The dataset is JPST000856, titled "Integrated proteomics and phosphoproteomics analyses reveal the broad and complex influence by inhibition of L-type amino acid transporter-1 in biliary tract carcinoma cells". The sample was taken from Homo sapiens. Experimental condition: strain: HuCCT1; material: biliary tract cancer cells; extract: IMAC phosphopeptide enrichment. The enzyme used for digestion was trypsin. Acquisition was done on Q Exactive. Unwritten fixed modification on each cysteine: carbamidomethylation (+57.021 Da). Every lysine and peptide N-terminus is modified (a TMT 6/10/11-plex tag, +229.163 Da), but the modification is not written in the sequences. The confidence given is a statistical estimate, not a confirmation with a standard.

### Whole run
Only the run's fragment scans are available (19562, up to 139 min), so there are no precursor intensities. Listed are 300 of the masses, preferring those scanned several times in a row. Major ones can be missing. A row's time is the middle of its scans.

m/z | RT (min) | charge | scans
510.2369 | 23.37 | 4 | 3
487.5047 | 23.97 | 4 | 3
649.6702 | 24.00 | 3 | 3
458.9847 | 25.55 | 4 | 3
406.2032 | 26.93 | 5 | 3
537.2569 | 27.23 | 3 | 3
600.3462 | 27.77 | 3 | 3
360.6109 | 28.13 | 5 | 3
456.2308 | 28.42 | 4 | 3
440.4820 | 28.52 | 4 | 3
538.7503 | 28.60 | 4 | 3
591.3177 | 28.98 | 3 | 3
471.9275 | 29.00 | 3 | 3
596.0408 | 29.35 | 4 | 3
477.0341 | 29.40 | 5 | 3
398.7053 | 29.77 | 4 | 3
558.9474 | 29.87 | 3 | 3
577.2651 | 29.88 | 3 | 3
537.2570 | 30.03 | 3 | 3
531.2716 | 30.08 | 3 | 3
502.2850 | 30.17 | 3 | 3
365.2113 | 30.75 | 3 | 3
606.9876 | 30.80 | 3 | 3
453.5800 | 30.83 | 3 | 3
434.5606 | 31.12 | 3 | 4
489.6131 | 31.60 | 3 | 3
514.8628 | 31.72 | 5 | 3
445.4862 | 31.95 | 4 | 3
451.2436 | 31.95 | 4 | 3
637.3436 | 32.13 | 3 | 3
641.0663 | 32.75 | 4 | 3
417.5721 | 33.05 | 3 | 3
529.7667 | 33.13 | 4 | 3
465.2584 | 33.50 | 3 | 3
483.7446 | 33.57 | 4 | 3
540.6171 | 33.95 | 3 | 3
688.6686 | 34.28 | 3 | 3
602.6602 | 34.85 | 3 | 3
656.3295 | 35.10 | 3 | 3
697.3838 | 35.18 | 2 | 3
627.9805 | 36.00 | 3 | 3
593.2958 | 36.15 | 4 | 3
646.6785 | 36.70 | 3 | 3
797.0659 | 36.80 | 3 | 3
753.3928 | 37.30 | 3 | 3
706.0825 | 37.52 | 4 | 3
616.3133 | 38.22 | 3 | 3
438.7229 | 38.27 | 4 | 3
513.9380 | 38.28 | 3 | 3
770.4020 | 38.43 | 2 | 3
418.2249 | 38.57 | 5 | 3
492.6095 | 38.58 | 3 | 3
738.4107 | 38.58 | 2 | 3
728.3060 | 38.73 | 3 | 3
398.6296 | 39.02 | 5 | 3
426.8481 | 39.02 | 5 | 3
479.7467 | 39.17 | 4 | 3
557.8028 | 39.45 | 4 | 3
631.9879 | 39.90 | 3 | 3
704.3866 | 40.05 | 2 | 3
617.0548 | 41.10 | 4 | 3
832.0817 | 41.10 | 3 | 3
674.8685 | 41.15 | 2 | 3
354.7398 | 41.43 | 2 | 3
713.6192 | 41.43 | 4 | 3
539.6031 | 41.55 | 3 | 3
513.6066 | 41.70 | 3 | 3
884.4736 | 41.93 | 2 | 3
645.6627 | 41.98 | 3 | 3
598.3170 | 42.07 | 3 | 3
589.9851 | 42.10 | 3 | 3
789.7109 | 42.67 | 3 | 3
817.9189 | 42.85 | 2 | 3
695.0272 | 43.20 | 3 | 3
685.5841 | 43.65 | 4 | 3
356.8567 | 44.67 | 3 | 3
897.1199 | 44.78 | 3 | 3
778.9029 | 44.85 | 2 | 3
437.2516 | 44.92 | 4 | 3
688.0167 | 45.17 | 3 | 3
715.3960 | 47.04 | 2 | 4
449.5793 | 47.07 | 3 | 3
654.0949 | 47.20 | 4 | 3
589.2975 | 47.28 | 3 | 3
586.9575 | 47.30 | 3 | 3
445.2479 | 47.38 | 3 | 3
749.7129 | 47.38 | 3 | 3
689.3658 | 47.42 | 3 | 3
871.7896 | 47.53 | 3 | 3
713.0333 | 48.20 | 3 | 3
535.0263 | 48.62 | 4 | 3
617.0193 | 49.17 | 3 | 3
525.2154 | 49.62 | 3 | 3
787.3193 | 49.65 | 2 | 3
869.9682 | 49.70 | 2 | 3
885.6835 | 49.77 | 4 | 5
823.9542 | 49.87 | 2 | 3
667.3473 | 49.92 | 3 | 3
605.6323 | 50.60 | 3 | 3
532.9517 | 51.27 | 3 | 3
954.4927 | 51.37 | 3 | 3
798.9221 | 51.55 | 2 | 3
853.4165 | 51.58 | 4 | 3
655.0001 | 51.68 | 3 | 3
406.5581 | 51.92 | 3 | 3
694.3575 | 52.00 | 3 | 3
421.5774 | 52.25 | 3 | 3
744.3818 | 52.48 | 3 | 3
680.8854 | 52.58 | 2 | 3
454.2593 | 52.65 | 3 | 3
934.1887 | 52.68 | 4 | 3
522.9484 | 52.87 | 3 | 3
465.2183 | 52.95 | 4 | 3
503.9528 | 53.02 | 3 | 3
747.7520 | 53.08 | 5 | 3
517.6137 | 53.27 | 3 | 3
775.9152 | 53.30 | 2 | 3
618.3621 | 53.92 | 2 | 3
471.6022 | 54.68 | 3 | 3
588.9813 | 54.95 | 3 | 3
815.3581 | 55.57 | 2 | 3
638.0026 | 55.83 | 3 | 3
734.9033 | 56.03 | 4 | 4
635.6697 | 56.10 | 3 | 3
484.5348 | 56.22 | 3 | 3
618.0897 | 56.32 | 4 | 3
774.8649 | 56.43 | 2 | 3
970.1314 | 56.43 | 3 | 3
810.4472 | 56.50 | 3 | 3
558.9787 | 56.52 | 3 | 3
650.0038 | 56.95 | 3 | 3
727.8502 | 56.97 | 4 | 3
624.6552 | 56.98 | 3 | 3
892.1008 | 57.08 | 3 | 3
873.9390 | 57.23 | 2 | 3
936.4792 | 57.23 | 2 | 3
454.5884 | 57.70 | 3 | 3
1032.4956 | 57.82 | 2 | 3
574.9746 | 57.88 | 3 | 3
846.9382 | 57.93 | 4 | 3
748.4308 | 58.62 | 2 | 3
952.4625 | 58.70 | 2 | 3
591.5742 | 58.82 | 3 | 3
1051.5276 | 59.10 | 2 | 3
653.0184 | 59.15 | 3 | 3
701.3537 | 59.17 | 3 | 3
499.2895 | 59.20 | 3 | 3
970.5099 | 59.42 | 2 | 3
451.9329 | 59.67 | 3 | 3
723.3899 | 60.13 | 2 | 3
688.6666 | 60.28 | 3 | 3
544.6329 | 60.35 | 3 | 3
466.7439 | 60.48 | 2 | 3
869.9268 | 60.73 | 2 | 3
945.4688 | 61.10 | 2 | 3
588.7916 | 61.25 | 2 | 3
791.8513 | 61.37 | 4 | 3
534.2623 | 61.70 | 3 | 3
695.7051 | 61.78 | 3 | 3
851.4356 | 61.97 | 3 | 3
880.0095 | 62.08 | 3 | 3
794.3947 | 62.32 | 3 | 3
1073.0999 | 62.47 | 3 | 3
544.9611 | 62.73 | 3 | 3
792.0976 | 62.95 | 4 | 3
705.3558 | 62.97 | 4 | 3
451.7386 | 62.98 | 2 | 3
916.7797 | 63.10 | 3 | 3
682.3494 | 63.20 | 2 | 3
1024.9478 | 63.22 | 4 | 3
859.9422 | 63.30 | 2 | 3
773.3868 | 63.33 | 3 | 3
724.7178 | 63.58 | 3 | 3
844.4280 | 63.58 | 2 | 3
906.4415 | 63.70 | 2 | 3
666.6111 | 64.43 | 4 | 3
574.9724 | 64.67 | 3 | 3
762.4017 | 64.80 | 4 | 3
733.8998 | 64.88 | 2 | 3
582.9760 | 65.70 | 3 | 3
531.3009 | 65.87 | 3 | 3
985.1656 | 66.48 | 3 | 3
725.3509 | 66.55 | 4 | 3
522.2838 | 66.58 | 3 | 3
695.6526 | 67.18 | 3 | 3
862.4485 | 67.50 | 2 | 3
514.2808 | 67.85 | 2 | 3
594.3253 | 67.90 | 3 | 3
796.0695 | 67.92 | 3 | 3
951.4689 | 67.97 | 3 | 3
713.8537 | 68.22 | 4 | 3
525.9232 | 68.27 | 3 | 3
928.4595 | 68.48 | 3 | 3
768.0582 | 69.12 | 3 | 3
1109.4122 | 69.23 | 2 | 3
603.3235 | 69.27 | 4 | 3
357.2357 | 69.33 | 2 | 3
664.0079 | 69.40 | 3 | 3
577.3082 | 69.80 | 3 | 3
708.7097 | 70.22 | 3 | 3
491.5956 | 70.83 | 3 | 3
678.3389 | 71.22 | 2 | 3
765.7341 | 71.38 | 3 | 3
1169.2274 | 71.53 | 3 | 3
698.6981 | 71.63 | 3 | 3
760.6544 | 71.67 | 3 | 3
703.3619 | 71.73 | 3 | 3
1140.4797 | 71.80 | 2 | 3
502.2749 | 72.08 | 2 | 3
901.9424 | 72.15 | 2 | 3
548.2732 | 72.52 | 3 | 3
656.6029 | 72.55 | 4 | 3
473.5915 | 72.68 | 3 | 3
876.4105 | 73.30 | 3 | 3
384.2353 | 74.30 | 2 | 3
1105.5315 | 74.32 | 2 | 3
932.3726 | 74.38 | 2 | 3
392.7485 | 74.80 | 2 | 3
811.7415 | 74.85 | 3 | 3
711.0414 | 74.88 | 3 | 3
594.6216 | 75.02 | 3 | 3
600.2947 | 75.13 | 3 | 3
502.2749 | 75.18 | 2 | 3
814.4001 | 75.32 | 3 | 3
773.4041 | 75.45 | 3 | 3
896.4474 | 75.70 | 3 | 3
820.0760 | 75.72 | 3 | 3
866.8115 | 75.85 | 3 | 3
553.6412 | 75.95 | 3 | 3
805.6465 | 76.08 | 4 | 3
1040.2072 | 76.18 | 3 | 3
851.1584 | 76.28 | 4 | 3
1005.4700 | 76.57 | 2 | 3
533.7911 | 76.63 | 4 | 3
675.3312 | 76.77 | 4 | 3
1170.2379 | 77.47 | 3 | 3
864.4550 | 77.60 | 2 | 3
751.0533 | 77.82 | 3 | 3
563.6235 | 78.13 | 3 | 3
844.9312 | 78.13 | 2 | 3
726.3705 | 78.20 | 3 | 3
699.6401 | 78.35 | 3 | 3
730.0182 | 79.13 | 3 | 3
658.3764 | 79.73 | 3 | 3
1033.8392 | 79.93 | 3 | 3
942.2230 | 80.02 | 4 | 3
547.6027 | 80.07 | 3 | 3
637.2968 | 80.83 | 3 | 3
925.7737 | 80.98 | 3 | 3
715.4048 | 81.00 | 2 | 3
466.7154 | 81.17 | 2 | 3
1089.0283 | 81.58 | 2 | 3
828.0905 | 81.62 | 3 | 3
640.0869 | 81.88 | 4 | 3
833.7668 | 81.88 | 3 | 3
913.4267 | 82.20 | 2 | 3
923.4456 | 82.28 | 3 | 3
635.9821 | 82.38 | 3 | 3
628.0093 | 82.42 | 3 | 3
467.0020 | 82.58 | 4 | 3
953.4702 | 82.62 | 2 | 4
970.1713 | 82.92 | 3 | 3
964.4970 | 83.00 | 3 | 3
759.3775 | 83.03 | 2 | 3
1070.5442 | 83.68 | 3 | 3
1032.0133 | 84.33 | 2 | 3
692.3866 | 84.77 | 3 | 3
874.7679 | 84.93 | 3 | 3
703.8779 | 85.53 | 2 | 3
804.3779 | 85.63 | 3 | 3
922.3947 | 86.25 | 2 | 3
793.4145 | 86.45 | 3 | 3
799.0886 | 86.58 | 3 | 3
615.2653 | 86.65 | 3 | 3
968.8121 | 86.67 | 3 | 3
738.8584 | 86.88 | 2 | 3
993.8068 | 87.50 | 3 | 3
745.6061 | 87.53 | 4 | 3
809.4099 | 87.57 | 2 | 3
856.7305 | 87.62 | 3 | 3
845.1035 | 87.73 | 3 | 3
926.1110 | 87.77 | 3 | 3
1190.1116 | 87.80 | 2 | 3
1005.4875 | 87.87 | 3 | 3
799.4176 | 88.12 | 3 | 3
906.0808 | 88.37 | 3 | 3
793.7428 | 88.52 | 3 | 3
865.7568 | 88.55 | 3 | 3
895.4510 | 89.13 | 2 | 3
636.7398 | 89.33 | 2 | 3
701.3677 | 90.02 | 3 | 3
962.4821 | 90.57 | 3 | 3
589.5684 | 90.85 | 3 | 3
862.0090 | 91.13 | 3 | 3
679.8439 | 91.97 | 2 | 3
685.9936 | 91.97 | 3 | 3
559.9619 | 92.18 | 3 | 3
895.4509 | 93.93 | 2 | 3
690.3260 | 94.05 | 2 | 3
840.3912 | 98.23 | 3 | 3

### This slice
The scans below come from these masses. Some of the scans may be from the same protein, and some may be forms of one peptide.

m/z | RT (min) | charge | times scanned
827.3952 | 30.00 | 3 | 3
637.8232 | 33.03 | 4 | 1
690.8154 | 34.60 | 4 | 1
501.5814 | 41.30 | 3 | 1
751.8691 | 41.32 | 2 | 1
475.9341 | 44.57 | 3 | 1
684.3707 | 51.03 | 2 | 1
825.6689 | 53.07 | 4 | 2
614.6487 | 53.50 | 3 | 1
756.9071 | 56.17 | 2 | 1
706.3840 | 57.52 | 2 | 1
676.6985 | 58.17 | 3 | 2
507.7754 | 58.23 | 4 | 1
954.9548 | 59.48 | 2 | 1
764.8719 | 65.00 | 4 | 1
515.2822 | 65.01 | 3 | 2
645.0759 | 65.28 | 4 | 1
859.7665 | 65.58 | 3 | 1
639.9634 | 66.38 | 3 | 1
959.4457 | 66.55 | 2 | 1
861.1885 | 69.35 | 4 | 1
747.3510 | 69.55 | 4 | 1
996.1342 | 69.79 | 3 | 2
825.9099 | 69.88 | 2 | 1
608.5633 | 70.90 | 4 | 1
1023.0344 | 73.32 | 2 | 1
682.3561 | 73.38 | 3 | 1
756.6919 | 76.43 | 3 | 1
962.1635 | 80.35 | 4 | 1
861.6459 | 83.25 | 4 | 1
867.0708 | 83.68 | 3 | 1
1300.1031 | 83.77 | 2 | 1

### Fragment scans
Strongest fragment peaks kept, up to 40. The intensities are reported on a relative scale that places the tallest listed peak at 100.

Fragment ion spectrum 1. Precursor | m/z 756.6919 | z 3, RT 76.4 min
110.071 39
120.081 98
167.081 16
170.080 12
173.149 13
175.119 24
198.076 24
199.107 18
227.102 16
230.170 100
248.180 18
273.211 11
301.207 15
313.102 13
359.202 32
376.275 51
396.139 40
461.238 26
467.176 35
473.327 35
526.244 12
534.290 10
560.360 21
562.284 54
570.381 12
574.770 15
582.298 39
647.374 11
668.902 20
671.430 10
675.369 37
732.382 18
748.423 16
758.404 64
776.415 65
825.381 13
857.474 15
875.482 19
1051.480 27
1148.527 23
Peak labels: 175.119 -> y1 | 359.202 -> y3 | 301.207 -> b1 | 461.238 -> b2 | 562.284 -> b3 | 675.369 -> b4 | 776.415 -> b5 | 875.482 -> b6 | 582.298 -> y6-H3PO4 | 825.381 -> y8-H3PO4 | 1051.480 -> y10-H3PO4 | 526.244 -> y10-H3PO4++ | 1148.527 -> y11-H3PO4 | 574.770 -> y11-H3PO4++ | 758.404 -> b5-H2O | 857.474 -> b6-H2O | 273.211 -> a1 | 534.290 -> a3 | 647.374 -> a4 | 748.423 -> a5 | 199.107 -> internal-PE-CO | 227.102 -> internal-PE | 120.081 -> immonium F | 230.170 -> whole tag
Candidate sequences:
#1 ACTLTVFPPEENPGS[Phospho]PSR, secure
Protein: Kelch-like protein 9 (KLHL9, Q9P2J3)

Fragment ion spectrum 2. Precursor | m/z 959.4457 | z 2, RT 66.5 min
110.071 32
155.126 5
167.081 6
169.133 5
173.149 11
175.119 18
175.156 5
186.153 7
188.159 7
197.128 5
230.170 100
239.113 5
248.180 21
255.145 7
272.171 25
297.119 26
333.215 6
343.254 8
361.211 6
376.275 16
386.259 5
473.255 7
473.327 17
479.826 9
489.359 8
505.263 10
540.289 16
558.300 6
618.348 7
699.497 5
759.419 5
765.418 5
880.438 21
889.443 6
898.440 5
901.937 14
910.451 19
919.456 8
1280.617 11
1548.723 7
Peak labels: 175.119 -> y1 | 272.171 -> y2 | 361.211 -> b1 | 505.263 -> b3 | 618.348 -> b4 | 765.418 -> b5 | 880.438 -> b6 | 1280.617 -> b9 | 255.145 -> y2-NH3 | 540.289 -> y5-H3PO4 | 1548.723 -> b12-H3PO4 | 333.215 -> a1 | 910.451 -> p-H3PO4++ | 230.170 -> whole tag
Candidate sequences:
#1 MGSIFDREDQAS[Phospho]PR, probable
Protein: Smoothelin (SMTN, P53814)

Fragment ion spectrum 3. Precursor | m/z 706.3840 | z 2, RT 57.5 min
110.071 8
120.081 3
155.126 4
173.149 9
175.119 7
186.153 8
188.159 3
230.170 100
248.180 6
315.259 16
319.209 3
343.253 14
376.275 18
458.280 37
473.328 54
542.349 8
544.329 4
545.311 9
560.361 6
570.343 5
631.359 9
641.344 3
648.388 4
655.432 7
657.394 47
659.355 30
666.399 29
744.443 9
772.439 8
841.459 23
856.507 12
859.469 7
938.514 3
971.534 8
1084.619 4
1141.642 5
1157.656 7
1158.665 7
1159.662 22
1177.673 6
Peak labels: 376.275 -> y1 | 473.328 -> y2 | 343.253 -> b1 | 458.280 -> b2 | 545.311 -> b3 | 659.355 -> b4 | 772.439 -> b5 | 542.349 -> y3-H3PO4 | 655.432 -> y4-H3PO4 | 856.507 -> y6-H3PO4 | 971.534 -> y7-H3PO4 | 641.344 -> b4-H2O | 841.459 -> b6-H3PO4 | 938.514 -> b7-H3PO4 | 315.259 -> a1 | 631.359 -> a4 | 744.443 -> a5 | 657.394 -> p-H3PO4++ | 230.170 -> whole tag
Candidate sequences:
#1 IDSNIS[Phospho]PK, secure
Protein: ESF1 homolog (ESF1, Q9H501)

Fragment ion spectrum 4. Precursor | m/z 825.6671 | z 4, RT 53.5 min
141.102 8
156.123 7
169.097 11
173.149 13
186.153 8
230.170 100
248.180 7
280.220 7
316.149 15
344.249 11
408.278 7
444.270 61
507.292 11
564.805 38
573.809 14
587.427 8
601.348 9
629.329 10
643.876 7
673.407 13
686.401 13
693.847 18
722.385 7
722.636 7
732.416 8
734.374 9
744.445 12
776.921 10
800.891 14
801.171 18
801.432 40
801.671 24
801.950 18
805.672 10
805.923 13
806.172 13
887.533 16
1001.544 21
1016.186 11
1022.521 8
Peak labels: 316.149 -> y3 | 673.407 -> y4 | 744.445 -> y5 | 1001.544 -> y8 | 587.427 -> b1 | 887.533 -> b5 | 444.270 -> b5++ | 507.292 -> b7-H3PO4++ | 564.805 -> b8-H3PO4++ | 629.329 -> b9-H3PO4++ | 693.847 -> b10-H3PO4++ | 800.891 -> b12-H3PO4++ | 801.171 -> p-H3PO4++++ | 601.348 -> internal-DGKA | 230.170 -> whole tag
Candidate sequences:
#1 KGAGDGS[Phospho]DEEVDGKADGAEAKPAE, probable
Protein: Myosin-9 (MYH9, P35579)

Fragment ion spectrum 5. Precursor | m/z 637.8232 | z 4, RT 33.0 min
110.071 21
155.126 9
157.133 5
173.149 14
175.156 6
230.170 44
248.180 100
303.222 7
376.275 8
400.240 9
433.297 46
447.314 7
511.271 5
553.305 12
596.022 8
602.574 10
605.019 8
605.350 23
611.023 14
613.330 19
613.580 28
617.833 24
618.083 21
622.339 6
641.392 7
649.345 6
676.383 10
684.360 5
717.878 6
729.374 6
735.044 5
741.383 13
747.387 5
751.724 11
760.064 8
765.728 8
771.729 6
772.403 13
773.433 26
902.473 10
Peak labels: none
Candidate sequences: none found

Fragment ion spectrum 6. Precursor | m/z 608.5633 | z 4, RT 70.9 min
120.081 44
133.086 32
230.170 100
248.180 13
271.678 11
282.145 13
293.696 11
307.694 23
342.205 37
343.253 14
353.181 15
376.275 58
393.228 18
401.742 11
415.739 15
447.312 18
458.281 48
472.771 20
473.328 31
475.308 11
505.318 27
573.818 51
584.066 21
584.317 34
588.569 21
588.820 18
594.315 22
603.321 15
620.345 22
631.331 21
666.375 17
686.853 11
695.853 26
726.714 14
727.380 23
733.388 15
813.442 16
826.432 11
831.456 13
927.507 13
Peak labels: 376.275 -> y1 | 505.318 -> y2 | 620.345 -> y3 | 472.771 -> y6++ | 573.818 -> y8++ | 631.331 -> y9++ | 695.853 -> y10++ | 343.253 -> b1 | 458.281 -> b2 | 307.694 -> b3++ | 603.321 -> y3-NH3 | 927.507 -> y6-NH3 | 686.853 -> y10-H2O++ | 342.205 -> b4-H3PO4++ | 415.739 -> b5-H3PO4++ | 594.315 -> b8-H3PO4++ | 584.066 -> p-H3PO4++++ | 120.081 -> immonium F | 230.170 -> whole tag | 584.317 -> p-H3PO4++++ M+1
Candidate sequences:
#1 LDRS[Phospho]FLEDTTPARDEK, secure
Protein: Rab-like protein 6 (RABL6, Q3YEC7)

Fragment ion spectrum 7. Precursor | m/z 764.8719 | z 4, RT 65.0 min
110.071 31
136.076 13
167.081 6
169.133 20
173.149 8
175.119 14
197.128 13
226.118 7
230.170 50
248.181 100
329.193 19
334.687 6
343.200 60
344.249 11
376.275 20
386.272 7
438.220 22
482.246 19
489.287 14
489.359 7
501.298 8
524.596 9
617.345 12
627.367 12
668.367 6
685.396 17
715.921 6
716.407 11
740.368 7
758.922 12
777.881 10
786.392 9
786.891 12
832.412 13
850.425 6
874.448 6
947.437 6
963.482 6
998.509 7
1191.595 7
Peak labels: none
Candidate sequences: unassigned

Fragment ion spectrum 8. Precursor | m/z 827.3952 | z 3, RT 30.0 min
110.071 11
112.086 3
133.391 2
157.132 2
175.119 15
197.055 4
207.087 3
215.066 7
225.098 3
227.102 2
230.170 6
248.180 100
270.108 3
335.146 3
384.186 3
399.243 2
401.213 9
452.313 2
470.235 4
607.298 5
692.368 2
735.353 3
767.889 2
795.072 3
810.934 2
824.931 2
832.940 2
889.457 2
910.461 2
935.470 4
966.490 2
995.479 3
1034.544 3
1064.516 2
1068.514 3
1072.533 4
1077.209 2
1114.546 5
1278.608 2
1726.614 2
Peak labels: none
Candidate sequences: no reliable match

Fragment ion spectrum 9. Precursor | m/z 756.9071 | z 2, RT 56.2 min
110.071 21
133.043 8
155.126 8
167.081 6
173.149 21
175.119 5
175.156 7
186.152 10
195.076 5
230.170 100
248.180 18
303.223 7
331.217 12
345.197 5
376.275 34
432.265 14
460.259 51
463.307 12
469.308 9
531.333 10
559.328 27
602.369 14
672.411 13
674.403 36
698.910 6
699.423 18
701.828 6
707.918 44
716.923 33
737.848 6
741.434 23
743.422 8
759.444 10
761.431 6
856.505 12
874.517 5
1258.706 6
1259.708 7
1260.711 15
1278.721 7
Peak labels: 376.275 -> y1 | 463.307 -> y2 | 674.403 -> y4 | 331.217 -> b1 | 460.259 -> b2 | 559.328 -> b3 | 672.411 -> b4 | 743.422 -> y5-H3PO4 | 856.505 -> y6-H3PO4 | 741.434 -> b5-H3PO4 | 303.223 -> a1 | 432.265 -> a2 | 531.333 -> a3 | 707.918 -> p-H3PO4++ | 230.170 -> whole tag
Candidate sequences:
#1 TEVLS[Phospho]PNSK, secure
Protein: Histone-lysine N-methyltransferase 2C (KMT2C, Q8NEZ4)

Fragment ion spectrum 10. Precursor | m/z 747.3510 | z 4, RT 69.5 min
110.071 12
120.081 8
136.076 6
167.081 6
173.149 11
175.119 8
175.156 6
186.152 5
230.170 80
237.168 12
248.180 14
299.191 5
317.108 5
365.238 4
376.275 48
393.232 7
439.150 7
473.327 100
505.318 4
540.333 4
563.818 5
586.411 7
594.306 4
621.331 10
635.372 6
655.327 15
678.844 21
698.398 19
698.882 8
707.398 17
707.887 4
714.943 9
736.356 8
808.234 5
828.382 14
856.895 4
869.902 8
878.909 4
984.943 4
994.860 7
Peak labels: 376.275 -> y1 | 473.327 -> y2 | 237.168 -> y2++ | 586.411 -> y3 | 393.232 -> b1 | 655.327 -> b3 | 563.818 -> b5++ | 621.331 -> b6++ | 678.844 -> b7++ | 736.356 -> b8++ | 828.382 -> b10-H3PO4++ | 878.909 -> b11-H3PO4++ | 365.238 -> a1 | 317.108 -> internal-SND | 120.081 -> immonium F | 136.076 -> immonium Y | 230.170 -> whole tag
Candidate sequences:
#1 YFDNKDDDS[Phospho]DTETSNDLPK, favoured
#2 YFDNKDDDSDTETS[Phospho]NDLPK, outside chance
#3 YFDNKDDDSDT[Phospho]ETSNDLPK, outside chance
#4 YFDNKDDDSDTET[Phospho]SNDLPK, outside chance
Too few site-determining ions to place the modification firmly.
Protein: Zinc finger protein 639 (ZNF639, Q9UID6)

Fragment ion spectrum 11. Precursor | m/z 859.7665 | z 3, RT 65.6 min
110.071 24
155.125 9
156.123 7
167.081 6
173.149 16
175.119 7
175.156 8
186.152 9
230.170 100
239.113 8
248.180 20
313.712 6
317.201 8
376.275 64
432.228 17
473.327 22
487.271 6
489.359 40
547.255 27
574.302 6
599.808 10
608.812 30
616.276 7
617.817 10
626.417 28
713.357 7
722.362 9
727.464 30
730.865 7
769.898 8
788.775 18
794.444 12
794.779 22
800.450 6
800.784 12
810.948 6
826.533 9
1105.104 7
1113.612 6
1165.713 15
Peak labels: 376.275 -> y1 | 489.359 -> y2 | 626.417 -> y3 | 313.712 -> y3++ | 727.464 -> y4 | 826.533 -> y5 | 1165.713 -> y8 | 317.201 -> b1 | 432.228 -> b2 | 547.255 -> b3 | 616.276 -> b4-H3PO4 | 487.271 -> b5-H3PO4++ | 574.302 -> b7-H3PO4++ | 239.113 -> internal-TH | 110.071 -> immonium H | 230.170 -> whole tag
Candidate sequences:
#1 SDDS[Phospho]KSSS[Phospho]PELVTHLK, favoured
Protein: Rho GTPase-activating protein 1 (ARHGAP1, Q07960), if the peptide is right

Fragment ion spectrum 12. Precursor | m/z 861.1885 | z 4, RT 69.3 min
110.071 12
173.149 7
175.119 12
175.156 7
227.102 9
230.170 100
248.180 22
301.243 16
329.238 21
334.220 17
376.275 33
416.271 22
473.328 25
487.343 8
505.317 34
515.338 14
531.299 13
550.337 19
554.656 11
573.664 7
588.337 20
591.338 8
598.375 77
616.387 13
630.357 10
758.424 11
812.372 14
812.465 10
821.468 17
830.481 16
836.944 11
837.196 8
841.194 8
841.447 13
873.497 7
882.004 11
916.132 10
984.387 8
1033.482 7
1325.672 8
Peak labels: 376.275 -> y1 | 505.317 -> y2 | 830.481 -> y5 | 550.337 -> y7++ | 554.656 -> y12+++ | 882.004 -> y13++ | 588.337 -> y13+++ | 329.238 -> b1 | 416.271 -> b2 | 515.338 -> b3 | 616.387 -> b4 | 812.465 -> y5-H2O | 873.497 -> y13-NH3++ | 598.375 -> b4-H2O | 301.243 -> a1 | 487.343 -> a3 | 227.102 -> internal-PE | 230.170 -> whole tag
Candidate sequences:
#1 VSVTPPEES[Phospho]QNSDTPPRPDRLPLDEK, uncertain
#2 VSVTPPEESQNS[Phospho]DTPPRPDRLPLDEK, outside chance
#3 VSVT[Phospho]PPEESQNSDTPPRPDRLPLDEK, outside chance
Too few site-determining ions to place the modification firmly.
Protein: Tyrosine-protein phosphatase non-receptor type 12 (PTPN12, Q05209)

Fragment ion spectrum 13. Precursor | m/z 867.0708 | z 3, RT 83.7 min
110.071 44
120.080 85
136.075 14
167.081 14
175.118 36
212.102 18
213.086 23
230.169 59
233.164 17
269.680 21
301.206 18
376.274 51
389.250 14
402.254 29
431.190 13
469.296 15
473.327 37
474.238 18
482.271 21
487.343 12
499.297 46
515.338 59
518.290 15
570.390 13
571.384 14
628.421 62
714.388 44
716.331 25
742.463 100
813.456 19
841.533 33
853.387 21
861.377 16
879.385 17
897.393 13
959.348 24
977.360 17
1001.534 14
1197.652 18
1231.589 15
Peak labels: 175.118 -> y1 | 499.297 -> y4 | 714.388 -> y6 | 813.456 -> y7 | 1001.534 -> y9 | 1231.589 -> y11 | 482.271 -> y4-NH3 | 897.393 -> b6-H3PO4 | 977.360 -> b6-H2O | 120.080 -> immonium F | 136.075 -> immonium Y | 230.169 -> whole tag
Candidate sequences:
#1 YS[Phospho]SCSTIFLDDSTVSQPNLR, uncertain
#2 YSS[Phospho]CSTIFLDDSTVSQPNLR, outside chance
#3 YSSCS[Phospho]TIFLDDSTVSQPNLR, outside chance
Too few site-determining ions to place the modification firmly.
Protein: Cyclin-Y-like protein 1 (CCNYL1, Q8N7R7)

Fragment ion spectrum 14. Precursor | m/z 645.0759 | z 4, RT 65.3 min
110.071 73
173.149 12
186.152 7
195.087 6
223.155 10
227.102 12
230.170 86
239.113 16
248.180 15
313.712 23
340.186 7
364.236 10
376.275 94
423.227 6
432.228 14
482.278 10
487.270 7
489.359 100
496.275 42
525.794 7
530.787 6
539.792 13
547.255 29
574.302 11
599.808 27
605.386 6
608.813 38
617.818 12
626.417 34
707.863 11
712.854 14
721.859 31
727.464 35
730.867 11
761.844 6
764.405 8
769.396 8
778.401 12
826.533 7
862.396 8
Peak labels: 376.275 -> y1 | 489.359 -> y2 | 626.417 -> y3 | 313.712 -> y3++ | 727.464 -> y4 | 364.236 -> y4++ | 826.533 -> y5 | 432.228 -> b2 | 547.255 -> b3 | 496.275 -> b5++ | 539.792 -> b6++ | 487.270 -> b5-H2O++ | 530.787 -> b6-H2O++ | 574.302 -> b7-H3PO4++ | 227.102 -> internal-PE | 239.113 -> internal-TH | 340.186 -> internal-PEL | 110.071 -> immonium H | 230.170 -> whole tag
Candidate sequences:
#1 SDDSKSS[Phospho]S[Phospho]PELVTHLK, uncertain
#2 SDDS[Phospho]KSSS[Phospho]PELVTHLK, outside chance
#3 SDDSKS[Phospho]SS[Phospho]PELVTHLK, outside chance
Too few site-determining ions to place the modification firmly.
Protein: Rho GTPase-activating protein 1 (ARHGAP1, Q07960)

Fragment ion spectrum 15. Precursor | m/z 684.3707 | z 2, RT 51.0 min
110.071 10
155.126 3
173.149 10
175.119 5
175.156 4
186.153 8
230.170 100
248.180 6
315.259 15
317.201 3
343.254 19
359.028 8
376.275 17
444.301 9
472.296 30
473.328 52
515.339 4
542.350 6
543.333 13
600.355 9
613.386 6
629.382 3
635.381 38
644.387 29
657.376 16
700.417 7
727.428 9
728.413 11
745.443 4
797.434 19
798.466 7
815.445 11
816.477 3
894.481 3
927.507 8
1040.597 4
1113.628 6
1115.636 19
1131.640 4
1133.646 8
Peak labels: 376.275 -> y1 | 473.328 -> y2 | 343.254 -> b1 | 472.296 -> b2 | 543.333 -> b3 | 600.355 -> b4 | 657.376 -> b5 | 728.413 -> b6 | 542.350 -> y3-H3PO4 | 613.386 -> y4-H3PO4 | 727.428 -> y6-H3PO4 | 798.466 -> y7-H3PO4 | 927.507 -> y8-H3PO4 | 797.434 -> b7-H3PO4 | 894.481 -> b8-H3PO4 | 315.259 -> a1 | 444.301 -> a2 | 515.339 -> a3 | 629.382 -> a5 | 700.417 -> a6 | 635.381 -> p-H3PO4++ | 230.170 -> whole tag
Candidate sequences:
#1 LEAGGAS[Phospho]PK, secure
Protein: Uncharacterized protein C6orf47 (C6orf47, O95873)

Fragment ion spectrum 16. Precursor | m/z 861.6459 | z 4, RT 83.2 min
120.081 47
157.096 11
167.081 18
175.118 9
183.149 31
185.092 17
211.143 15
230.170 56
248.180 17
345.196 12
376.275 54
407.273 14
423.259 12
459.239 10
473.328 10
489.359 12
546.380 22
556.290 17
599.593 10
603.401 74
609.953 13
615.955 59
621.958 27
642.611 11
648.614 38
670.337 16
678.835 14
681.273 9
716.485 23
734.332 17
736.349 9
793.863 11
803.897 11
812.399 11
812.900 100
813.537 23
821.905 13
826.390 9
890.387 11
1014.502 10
Peak labels: none
Candidate sequences: unassigned

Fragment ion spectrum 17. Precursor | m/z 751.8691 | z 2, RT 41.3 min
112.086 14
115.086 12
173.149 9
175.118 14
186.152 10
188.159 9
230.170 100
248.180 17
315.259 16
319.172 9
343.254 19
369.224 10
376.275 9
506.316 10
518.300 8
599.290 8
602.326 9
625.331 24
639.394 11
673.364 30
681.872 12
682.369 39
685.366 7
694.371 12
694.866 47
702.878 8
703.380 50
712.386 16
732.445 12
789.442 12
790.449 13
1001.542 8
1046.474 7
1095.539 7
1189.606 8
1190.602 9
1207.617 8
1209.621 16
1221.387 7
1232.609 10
Peak labels: 175.118 -> y1 | 319.172 -> y3 | 343.254 -> b1 | 506.316 -> b2 | 599.290 -> y6-H3PO4 | 789.442 -> b5-NH3 | 315.259 -> a1 | 702.878 -> p-H3PO4++ | 112.086 -> immonium R-NH3 | 230.170 -> whole tag
Candidate sequences:
#1 LYSGRPNS[Phospho]GSR, probable
#2 LYSGRPNSGS[Phospho]R, outside chance
Too few site-determining ions to place the modification firmly.
Protein: Smoothelin (SMTN, P53814)

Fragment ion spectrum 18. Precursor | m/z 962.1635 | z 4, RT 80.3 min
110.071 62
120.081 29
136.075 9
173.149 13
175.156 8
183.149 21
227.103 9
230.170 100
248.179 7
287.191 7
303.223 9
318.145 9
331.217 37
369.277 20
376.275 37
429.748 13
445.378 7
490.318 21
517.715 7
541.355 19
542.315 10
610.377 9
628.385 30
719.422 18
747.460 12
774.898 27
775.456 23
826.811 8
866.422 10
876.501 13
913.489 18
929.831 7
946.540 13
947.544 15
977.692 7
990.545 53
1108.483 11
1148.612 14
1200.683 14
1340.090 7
Peak labels: 376.275 -> y1 | 490.318 -> y2 | 719.422 -> y4 | 946.540 -> y7 | 1148.612 -> y9 | 331.217 -> b1 | 541.355 -> b3 | 628.385 -> b4 | 775.456 -> b5 | 876.501 -> b6 | 990.545 -> b7 | 1200.683 -> b9 | 866.422 -> y14-H3PO4++ | 610.377 -> b4-H2O | 303.223 -> a1 | 747.460 -> a5 | 110.071 -> immonium H | 120.081 -> immonium F | 230.170 -> whole tag | 947.544 -> y7 M+1
Candidate sequences:
#1 TPLSFTNPLHS[Phospho]DDS[Phospho]DS[Phospho]DERNSDGAVTQNK, uncertain
#2 TPLSFTNPLHS[Phospho]DDS[Phospho]DSDERNS[Phospho]DGAVTQNK, outside chance
#3 TPLSFTNPLHS[Phospho]DDSDS[Phospho]DERNS[Phospho]DGAVTQNK, outside chance
#4 TPLSFTNPLHSDDS[Phospho]DS[Phospho]DERNS[Phospho]DGAVTQNK, outside chance
Too few site-determining ions to place the modification firmly.
Protein: Tyrosine-protein phosphatase non-receptor type 12 (PTPN12, Q05209)

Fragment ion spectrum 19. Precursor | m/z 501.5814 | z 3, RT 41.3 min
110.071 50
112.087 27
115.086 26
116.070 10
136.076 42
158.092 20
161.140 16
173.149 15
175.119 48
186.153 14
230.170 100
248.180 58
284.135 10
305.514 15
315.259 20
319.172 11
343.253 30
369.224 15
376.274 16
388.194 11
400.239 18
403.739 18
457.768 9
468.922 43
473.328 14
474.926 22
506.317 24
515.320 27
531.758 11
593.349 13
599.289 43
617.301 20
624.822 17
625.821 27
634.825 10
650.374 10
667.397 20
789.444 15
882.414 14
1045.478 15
The same neutral mass as scan 17, in a different charge state and at about the same time. The peaks in common include that scan's b1, b2, y1 and y3.
Peak labels: 175.119 -> y1 | 319.172 -> y3 | 343.253 -> b1 | 506.317 -> b2 | 593.349 -> b3 | 650.374 -> b4 | 403.739 -> b5++ | 158.092 -> y1-NH3 | 388.194 -> y4-H3PO4 | 599.289 -> y6-H3PO4 | 531.758 -> y10-H3PO4++ | 789.444 -> b5-NH3 | 315.259 -> a1 | 468.922 -> p-H3PO4+++ | 112.087 -> immonium R-NH3 | 136.076 -> immonium Y | 230.170 -> whole tag
Candidate sequences:
#1 LYSGRPNS[Phospho]GSR, probable
#2 LYSGRPNSGS[Phospho]R, outside chance
Too few site-determining ions to place the modification firmly.
Protein: Smoothelin (SMTN, P53814)

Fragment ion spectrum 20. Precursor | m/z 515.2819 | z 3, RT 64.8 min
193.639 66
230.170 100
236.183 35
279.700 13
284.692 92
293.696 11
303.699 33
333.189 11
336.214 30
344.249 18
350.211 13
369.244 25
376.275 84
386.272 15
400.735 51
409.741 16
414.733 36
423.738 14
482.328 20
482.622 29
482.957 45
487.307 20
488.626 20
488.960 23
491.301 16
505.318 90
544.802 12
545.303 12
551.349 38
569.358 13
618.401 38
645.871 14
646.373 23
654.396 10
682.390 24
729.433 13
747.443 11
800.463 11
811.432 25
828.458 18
Peak labels: 376.275 -> y1 | 505.318 -> y2 | 618.401 -> y3 | 747.443 -> y4 | 386.272 -> b1 | 193.639 -> b1++ | 487.307 -> y2-H2O | 729.433 -> y4-H2O | 482.328 -> b2-NH3 | 284.692 -> b3-H3PO4++ | 350.211 -> b4-H3PO4++ | 828.458 -> b5-H3PO4 | 414.733 -> b5-H3PO4++ | 482.622 -> p-H3PO4+++ | 230.170 -> whole tag | 482.957 -> p-H3PO4+++ M+1
Candidate sequences:
#1 RLS[Phospho]MEIEK, secure
Protein: Merlin (NF2, P35240)

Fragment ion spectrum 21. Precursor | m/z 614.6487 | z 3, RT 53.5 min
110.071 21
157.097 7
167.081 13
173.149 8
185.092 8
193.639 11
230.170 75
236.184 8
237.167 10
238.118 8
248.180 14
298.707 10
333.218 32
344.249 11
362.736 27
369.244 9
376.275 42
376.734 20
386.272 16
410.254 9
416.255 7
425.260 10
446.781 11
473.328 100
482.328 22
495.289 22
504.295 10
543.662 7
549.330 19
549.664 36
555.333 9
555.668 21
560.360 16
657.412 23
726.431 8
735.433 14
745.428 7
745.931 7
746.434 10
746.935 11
Peak labels: 376.275 -> y1 | 473.328 -> y2 | 237.167 -> y2++ | 560.360 -> y3 | 657.412 -> y4 | 386.272 -> b1 | 193.639 -> b1++ | 298.707 -> b3++ | 726.431 -> y5-H3PO4 | 482.328 -> b2-NH3 | 333.218 -> b4-H3PO4++ | 376.734 -> b5-H3PO4++ | 425.260 -> b6-H3PO4++ | 157.097 -> internal-SP-CO | 167.081 -> internal-SP-H2O | 185.092 -> internal-SP | 230.170 -> whole tag
Candidate sequences:
#1 RLPS[Phospho]SPAS[Phospho]PSPK, favoured
#2 RLPSS[Phospho]PAS[Phospho]PSPK, outside chance
Too few site-determining ions to place the modification firmly.
Protein: Band 4.1-like protein 1 (EPB41L1, Q9H4G0)

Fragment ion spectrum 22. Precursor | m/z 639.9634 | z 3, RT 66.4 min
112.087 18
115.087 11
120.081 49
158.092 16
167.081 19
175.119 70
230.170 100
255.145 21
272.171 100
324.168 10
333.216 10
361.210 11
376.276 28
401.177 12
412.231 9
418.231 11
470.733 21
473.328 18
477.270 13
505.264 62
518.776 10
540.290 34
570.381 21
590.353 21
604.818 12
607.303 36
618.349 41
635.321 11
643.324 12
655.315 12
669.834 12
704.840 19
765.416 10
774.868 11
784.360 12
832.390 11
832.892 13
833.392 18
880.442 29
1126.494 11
Same neutral mass as scan 2, in a different charge state and at about the same time. The peaks in common include scan 2's b1, b3, b4, b5, b6, y1 and y2.
Peak labels: 175.119 -> y1 | 272.171 -> y2 | 361.210 -> b1 | 418.231 -> b2 | 505.264 -> b3 | 618.349 -> b4 | 765.416 -> b5 | 880.442 -> b6 | 518.776 -> b7++ | 704.840 -> b10++ | 158.092 -> y1-NH3 | 255.145 -> y2-NH3 | 412.231 -> y4-H3PO4 | 540.290 -> y5-H3PO4 | 655.315 -> y6-H3PO4 | 784.360 -> y7-H3PO4 | 470.733 -> y8-H3PO4++ | 774.868 -> b12-H3PO4++ | 333.216 -> a1 | 477.270 -> a3 | 590.353 -> a4 | 607.303 -> p-H3PO4+++ | 401.177 -> internal-DRE | 112.087 -> immonium R-NH3 | 120.081 -> immonium F | 230.170 -> whole tag
Candidate sequences:
#1 MGSIFDREDQAS[Phospho]PR, secure
Protein: Smoothelin (SMTN, P53814)

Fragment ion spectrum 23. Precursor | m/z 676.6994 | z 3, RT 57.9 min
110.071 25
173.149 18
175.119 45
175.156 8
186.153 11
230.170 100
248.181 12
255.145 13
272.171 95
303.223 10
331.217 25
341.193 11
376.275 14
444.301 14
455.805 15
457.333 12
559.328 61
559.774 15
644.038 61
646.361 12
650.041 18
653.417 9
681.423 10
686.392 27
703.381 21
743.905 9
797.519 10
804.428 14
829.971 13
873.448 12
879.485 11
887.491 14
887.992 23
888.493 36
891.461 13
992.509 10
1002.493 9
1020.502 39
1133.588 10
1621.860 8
Peak labels: 175.119 -> y1 | 272.171 -> y2 | 331.217 -> b1 | 444.301 -> b2 | 559.328 -> b3 | 646.361 -> b4 | 703.381 -> b5 | 804.428 -> b6 | 891.461 -> b7 | 1020.502 -> b8 | 1133.588 -> b9 | 255.145 -> y2-NH3 | 341.193 -> y3-H3PO4 | 797.519 -> y5-H3PO4 | 455.805 -> y6-H3PO4++ | 686.392 -> y11-H3PO4++ | 743.905 -> y12-H3PO4++ | 873.448 -> b7-H2O | 1002.493 -> b8-H2O | 829.971 -> b12-H3PO4++ | 303.223 -> a1 | 992.509 -> a8 | 644.038 -> p-H3PO4+++ | 457.333 -> internal-VK | 230.170 -> whole tag
Candidate sequences:
#1 TLDSGTSEIVKS[Phospho]PR, secure
Protein: ESF1 homolog (ESF1, Q9H501)

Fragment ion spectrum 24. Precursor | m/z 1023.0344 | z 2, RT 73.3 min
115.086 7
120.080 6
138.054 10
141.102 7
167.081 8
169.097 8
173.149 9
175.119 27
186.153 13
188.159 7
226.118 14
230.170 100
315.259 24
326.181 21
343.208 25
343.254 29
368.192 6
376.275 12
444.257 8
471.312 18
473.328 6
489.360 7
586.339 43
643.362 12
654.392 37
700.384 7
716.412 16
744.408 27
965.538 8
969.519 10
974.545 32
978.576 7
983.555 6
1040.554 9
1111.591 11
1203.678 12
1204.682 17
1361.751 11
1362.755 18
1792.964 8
Peak labels: 175.119 -> y1 | 343.208 -> y3 | 444.257 -> y4 | 654.392 -> y6 | 343.254 -> b1 | 471.312 -> b2 | 586.339 -> b3 | 643.362 -> b4 | 744.408 -> b5 | 969.519 -> b7 | 1040.554 -> b8 | 1111.591 -> b9 | 326.181 -> y3-NH3 | 978.576 -> y10-H3PO4 | 1203.678 -> y12-H3PO4 | 1361.751 -> y14-H3PO4 | 315.259 -> a1 | 716.412 -> a5 | 141.102 -> internal-PA-CO | 169.097 -> internal-PA | 226.118 -> internal-PQ | 368.192 -> internal-PQAA | 230.170 -> whole tag | 1204.682 -> y12-H3PO4 M+1 | 1362.755 -> y14-H3PO4 M+1
Candidate sequences:
#1 LQDGTPQAALS[Phospho]PLTPAR, secure
Protein: Smoothelin (SMTN, P53814)

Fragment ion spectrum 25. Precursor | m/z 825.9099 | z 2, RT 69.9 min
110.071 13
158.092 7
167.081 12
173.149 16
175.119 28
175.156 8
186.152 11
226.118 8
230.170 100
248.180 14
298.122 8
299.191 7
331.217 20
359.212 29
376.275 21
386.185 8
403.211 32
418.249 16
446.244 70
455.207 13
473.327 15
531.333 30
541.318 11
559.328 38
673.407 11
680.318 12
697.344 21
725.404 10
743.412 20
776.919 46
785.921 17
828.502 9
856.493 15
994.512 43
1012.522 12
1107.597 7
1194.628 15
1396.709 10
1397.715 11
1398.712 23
Peak labels: 175.119 -> y1 | 403.211 -> y3 | 359.212 -> b1 | 446.244 -> b2 | 559.328 -> b3 | 743.412 -> b5 | 856.493 -> b6 | 158.092 -> y1-NH3 | 386.185 -> y3-NH3 | 697.344 -> y6-H3PO4 | 994.512 -> y9-H3PO4 | 1107.597 -> y10-H3PO4 | 1194.628 -> y11-H3PO4 | 541.318 -> b3-H2O | 725.404 -> b5-H2O | 331.217 -> a1 | 418.249 -> a2 | 531.333 -> a3 | 828.502 -> a6 | 776.919 -> p-H3PO4++ | 226.118 -> internal-PQ | 230.170 -> whole tag
Candidate sequences:
#1 ESIPSLPQS[Phospho]PMR, secure
Protein: Histone-lysine N-methyltransferase 2C (KMT2C, Q8NEZ4)

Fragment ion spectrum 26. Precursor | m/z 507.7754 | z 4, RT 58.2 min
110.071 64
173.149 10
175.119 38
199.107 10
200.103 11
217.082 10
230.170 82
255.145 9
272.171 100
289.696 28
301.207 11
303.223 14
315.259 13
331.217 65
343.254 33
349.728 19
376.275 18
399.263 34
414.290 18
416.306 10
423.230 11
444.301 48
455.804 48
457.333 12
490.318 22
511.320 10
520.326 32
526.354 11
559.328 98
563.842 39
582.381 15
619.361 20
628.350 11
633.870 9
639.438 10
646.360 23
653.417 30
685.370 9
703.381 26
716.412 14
Same neutral mass as scan 23, in a different charge state and at about the same time. Shared peaks include that scan's b1, b2, b3, b4, b5, y1 and y2.
Peak labels: 175.119 -> y1 | 272.171 -> y2 | 331.217 -> b1 | 444.301 -> b2 | 559.328 -> b3 | 646.360 -> b4 | 703.381 -> b5 | 255.145 -> y2-NH3 | 349.728 -> y4-H3PO4++ | 399.263 -> y5-H3PO4++ | 455.804 -> y6-H3PO4++ | 520.326 -> y7-H3PO4++ | 563.842 -> y8-H3PO4++ | 628.350 -> b4-H2O | 685.370 -> b5-H2O | 303.223 -> a1 | 416.306 -> a2 | 217.082 -> internal-SE | 457.333 -> internal-VK | 230.170 -> whole tag
Candidate sequences:
#1 TLDSGTSEIVKS[Phospho]PR, secure
Protein: ESF1 homolog (ESF1, Q9H501)

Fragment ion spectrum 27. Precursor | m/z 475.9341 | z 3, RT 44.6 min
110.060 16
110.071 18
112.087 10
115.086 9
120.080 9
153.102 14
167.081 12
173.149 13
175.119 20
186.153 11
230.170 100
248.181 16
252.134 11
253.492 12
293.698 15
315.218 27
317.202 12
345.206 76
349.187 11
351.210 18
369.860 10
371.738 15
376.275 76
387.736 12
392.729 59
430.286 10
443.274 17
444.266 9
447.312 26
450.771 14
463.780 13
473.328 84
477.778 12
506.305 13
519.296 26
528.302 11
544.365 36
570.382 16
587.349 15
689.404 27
Peak labels: none
Candidate sequences: unidentified

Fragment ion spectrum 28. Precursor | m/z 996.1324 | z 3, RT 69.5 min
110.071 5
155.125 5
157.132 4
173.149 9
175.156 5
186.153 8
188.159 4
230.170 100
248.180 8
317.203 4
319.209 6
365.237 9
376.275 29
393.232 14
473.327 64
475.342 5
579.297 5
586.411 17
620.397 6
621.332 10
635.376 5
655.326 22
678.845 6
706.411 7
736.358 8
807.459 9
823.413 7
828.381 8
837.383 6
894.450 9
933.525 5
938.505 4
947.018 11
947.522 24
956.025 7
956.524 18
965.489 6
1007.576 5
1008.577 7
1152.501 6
Peak labels: 376.275 -> y1 | 473.327 -> y2 | 586.411 -> y3 | 393.232 -> b1 | 655.326 -> b3 | 621.332 -> b6++ | 678.845 -> b7++ | 736.358 -> b8++ | 837.383 -> b10++ | 828.381 -> b10-H2O++ | 365.237 -> a1 | 230.170 -> whole tag
Candidate sequences:
#1 YFDNKDDDSDTETS[Phospho]NDLPK, outside chance
#2 YFDNKDDDS[Phospho]DTETSNDLPK, outside chance
#3 YFDNKDDDSDTET[Phospho]SNDLPK, outside chance
#4 YFDNKDDDSDT[Phospho]ETSNDLPK, outside chance
Too few site-determining ions to place the modification firmly.
Protein: Zinc finger protein 639 (ZNF639, Q9UID6)

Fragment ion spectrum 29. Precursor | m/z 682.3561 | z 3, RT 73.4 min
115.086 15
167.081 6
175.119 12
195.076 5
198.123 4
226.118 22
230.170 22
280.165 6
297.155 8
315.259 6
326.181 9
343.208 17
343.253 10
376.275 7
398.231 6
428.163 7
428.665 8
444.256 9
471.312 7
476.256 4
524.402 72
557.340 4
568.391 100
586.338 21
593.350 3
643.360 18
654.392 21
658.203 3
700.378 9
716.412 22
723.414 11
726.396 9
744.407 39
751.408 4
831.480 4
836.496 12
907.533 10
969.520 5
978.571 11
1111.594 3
Same neutral mass as scan 24, at another charge and at about the same time. The peaks in common include that scan's b4, b5, b7, b9, y1, y3, y4 and y6.
Peak labels: 175.119 -> y1 | 343.208 -> y3 | 444.256 -> y4 | 557.340 -> y5 | 654.392 -> y6 | 343.253 -> b1 | 471.312 -> b2 | 586.338 -> b3 | 643.360 -> b4 | 744.407 -> b5 | 969.520 -> b7 | 1111.594 -> b9 | 326.181 -> y3-NH3 | 723.414 -> y7-H3PO4 | 836.496 -> y8-H3PO4 | 907.533 -> y9-H3PO4 | 978.571 -> y10-H3PO4 | 726.396 -> b5-H2O | 315.259 -> a1 | 716.412 -> a5 | 198.123 -> internal-PQ-CO | 226.118 -> internal-PQ | 297.155 -> internal-PQA | 230.170 -> whole tag
Candidate sequences:
#1 LQDGTPQAALS[Phospho]PLTPAR, secure
Protein: Smoothelin (SMTN, P53814)

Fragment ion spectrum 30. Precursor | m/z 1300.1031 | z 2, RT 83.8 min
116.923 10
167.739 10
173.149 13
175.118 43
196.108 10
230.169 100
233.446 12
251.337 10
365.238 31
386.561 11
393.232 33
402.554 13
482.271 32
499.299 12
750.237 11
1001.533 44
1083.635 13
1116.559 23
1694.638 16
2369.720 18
Peak labels: 175.118 -> y1 | 499.299 -> y4 | 1001.533 -> y9 | 1116.559 -> y10 | 393.232 -> b1 | 482.271 -> y4-NH3 | 365.238 -> a1 | 230.169 -> whole tag
Candidate sequences:
#1 YSS[Phospho]CSTIFLDDSTVSQPNLR, outside chance
#2 YSSCS[Phospho]TIFLDDSTVSQPNLR, outside chance
#3 YS[Phospho]SCSTIFLDDSTVSQPNLR, outside chance
#4 YSSCST[Phospho]IFLDDSTVSQPNLR, outside chance
Too few site-determining ions to place the modification firmly.
Protein: Cyclin-Y-like protein 1 (CCNYL1, Q8N7R7)

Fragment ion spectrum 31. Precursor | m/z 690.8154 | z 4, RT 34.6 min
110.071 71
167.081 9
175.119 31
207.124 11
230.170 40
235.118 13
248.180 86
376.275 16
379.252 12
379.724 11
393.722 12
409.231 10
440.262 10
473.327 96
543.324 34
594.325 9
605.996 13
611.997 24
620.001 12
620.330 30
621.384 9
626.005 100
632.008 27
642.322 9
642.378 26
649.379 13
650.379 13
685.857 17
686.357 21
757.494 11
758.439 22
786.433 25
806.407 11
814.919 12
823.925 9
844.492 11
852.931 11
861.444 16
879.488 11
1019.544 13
Peak labels: none
Candidate sequences: unidentified

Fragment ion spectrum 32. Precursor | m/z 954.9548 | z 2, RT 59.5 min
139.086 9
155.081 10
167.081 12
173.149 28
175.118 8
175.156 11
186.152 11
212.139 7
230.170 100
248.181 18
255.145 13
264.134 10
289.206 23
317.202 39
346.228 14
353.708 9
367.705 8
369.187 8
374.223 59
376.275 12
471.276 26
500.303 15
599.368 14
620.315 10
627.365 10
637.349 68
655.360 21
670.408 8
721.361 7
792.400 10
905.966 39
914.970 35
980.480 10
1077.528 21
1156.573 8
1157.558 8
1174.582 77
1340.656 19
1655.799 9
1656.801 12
Peak labels: 175.118 -> y1 | 620.315 -> y6 | 721.361 -> y7 | 792.400 -> y8 | 980.480 -> y10 | 1077.528 -> y11 | 1174.582 -> y12 | 317.202 -> b1 | 374.223 -> b2 | 471.276 -> b3 | 255.145 -> y2-NH3 | 369.187 -> y4-NH3 | 1156.573 -> y12-H2O | 1157.558 -> y12-NH3 | 1340.656 -> y14-H3PO4 | 637.349 -> b5-H3PO4 | 289.206 -> a1 | 346.228 -> a2 | 905.966 -> p-H3PO4++ | 155.081 -> internal-GP | 230.170 -> whole tag
Candidate sequences:
#1 SGPPS[Phospho]PPSTATSFGGPR, secure
Protein: Helicase SRCAP (SRCAP, Q6ZRS2)

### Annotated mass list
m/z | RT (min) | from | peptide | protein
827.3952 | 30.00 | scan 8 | not assigned | -
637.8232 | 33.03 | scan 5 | not assigned | -
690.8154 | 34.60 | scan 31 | not assigned | -
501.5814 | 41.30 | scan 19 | LYSGRPNS[Phospho]GSR (site uncertain) | SMTN
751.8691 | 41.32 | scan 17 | LYSGRPNS[Phospho]GSR (site uncertain) | SMTN
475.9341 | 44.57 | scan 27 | not assigned | -
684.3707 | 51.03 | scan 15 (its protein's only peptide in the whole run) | LEAGGAS[Phospho]PK | C6orf47 (rests on one peptide)
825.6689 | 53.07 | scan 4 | KGAGDGS[Phospho]DEEVDGKADGAEAKPAE | MYH9
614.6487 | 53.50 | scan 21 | RLPS[Phospho]SPAS[Phospho]PSPK (site uncertain) | EPB41L1
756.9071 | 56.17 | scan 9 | TEVLS[Phospho]PNSK | KMT2C
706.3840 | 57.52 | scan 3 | IDSNIS[Phospho]PK | ESF1
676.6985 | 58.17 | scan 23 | TLDSGTSEIVKS[Phospho]PR | ESF1
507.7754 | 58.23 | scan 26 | TLDSGTSEIVKS[Phospho]PR | ESF1
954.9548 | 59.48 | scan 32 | SGPPS[Phospho]PPSTATSFGGPR | SRCAP
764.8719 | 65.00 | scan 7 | not assigned | -
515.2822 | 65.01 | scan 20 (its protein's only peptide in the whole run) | RLS[Phospho]MEIEK | NF2 (rests on one peptide)
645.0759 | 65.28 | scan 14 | SDDSKSS[Phospho]S[Phospho]PELVTHLK (site uncertain) | ARHGAP1
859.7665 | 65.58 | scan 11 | SDDS[Phospho]KSSS[Phospho]PELVTHLK (uncertain) | ARHGAP1, if the peptide is right
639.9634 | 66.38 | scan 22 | MGSIFDREDQAS[Phospho]PR | SMTN
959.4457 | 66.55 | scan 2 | MGSIFDREDQAS[Phospho]PR | SMTN
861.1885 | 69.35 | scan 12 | VSVTPPEES[Phospho]QNSDTPPRPDRLPLDEK (site uncertain) | PTPN12
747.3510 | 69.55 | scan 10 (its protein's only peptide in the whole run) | YFDNKDDDS[Phospho]DTETSNDLPK (site uncertain) | ZNF639 (rests on one peptide)
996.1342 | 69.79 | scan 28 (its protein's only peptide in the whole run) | YFDNKDDDSDTETS[Phospho]NDLPK (site uncertain) | ZNF639 (rests on one peptide)
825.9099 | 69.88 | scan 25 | ESIPSLPQS[Phospho]PMR | KMT2C
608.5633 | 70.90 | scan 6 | LDRS[Phospho]FLEDTTPARDEK | RABL6
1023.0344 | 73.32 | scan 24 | LQDGTPQAALS[Phospho]PLTPAR | SMTN
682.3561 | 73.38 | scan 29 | LQDGTPQAALS[Phospho]PLTPAR | SMTN
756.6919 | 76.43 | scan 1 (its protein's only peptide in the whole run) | ACTLTVFPPEENPGS[Phospho]PSR | KLHL9 (rests on one peptide)
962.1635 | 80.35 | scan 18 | TPLSFTNPLHS[Phospho]DDS[Phospho]DS[Phospho]DERNSDGAVTQNK (site uncertain) | PTPN12
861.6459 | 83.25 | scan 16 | not assigned | -
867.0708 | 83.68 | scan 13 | YS[Phospho]SCSTIFLDDSTVSQPNLR (site uncertain) | CCNYL1
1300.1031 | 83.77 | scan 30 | YSS[Phospho]CSTIFLDDSTVSQPNLR (site uncertain) | CCNYL1

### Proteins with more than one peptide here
- Scans 2, 17, 19, 22, 24 and 29: 3 peptides of Smoothelin (SMTN, P53814). These scans cover residues 132-142, 347-363 and 718-731 of its 917 residues.
- Scans 3, 23 and 26: 2 peptides of ESF1 homolog (ESF1, Q9H501). These scans cover residues 148-155 and 187-200 of its 851 residues.
- Scans 9 and 25: 2 peptides of Histone-lysine N-methyltransferase 2C (KMT2C, Q8NEZ4). These scans cover residues 2824-2832 and 4259-4270 of its 4911 residues.
- Scans 12 and 18: 2 peptides of Tyrosine-protein phosphatase non-receptor type 12 (PTPN12, Q05209). These scans cover residues 506-531 and 593-621 of its 780 residues.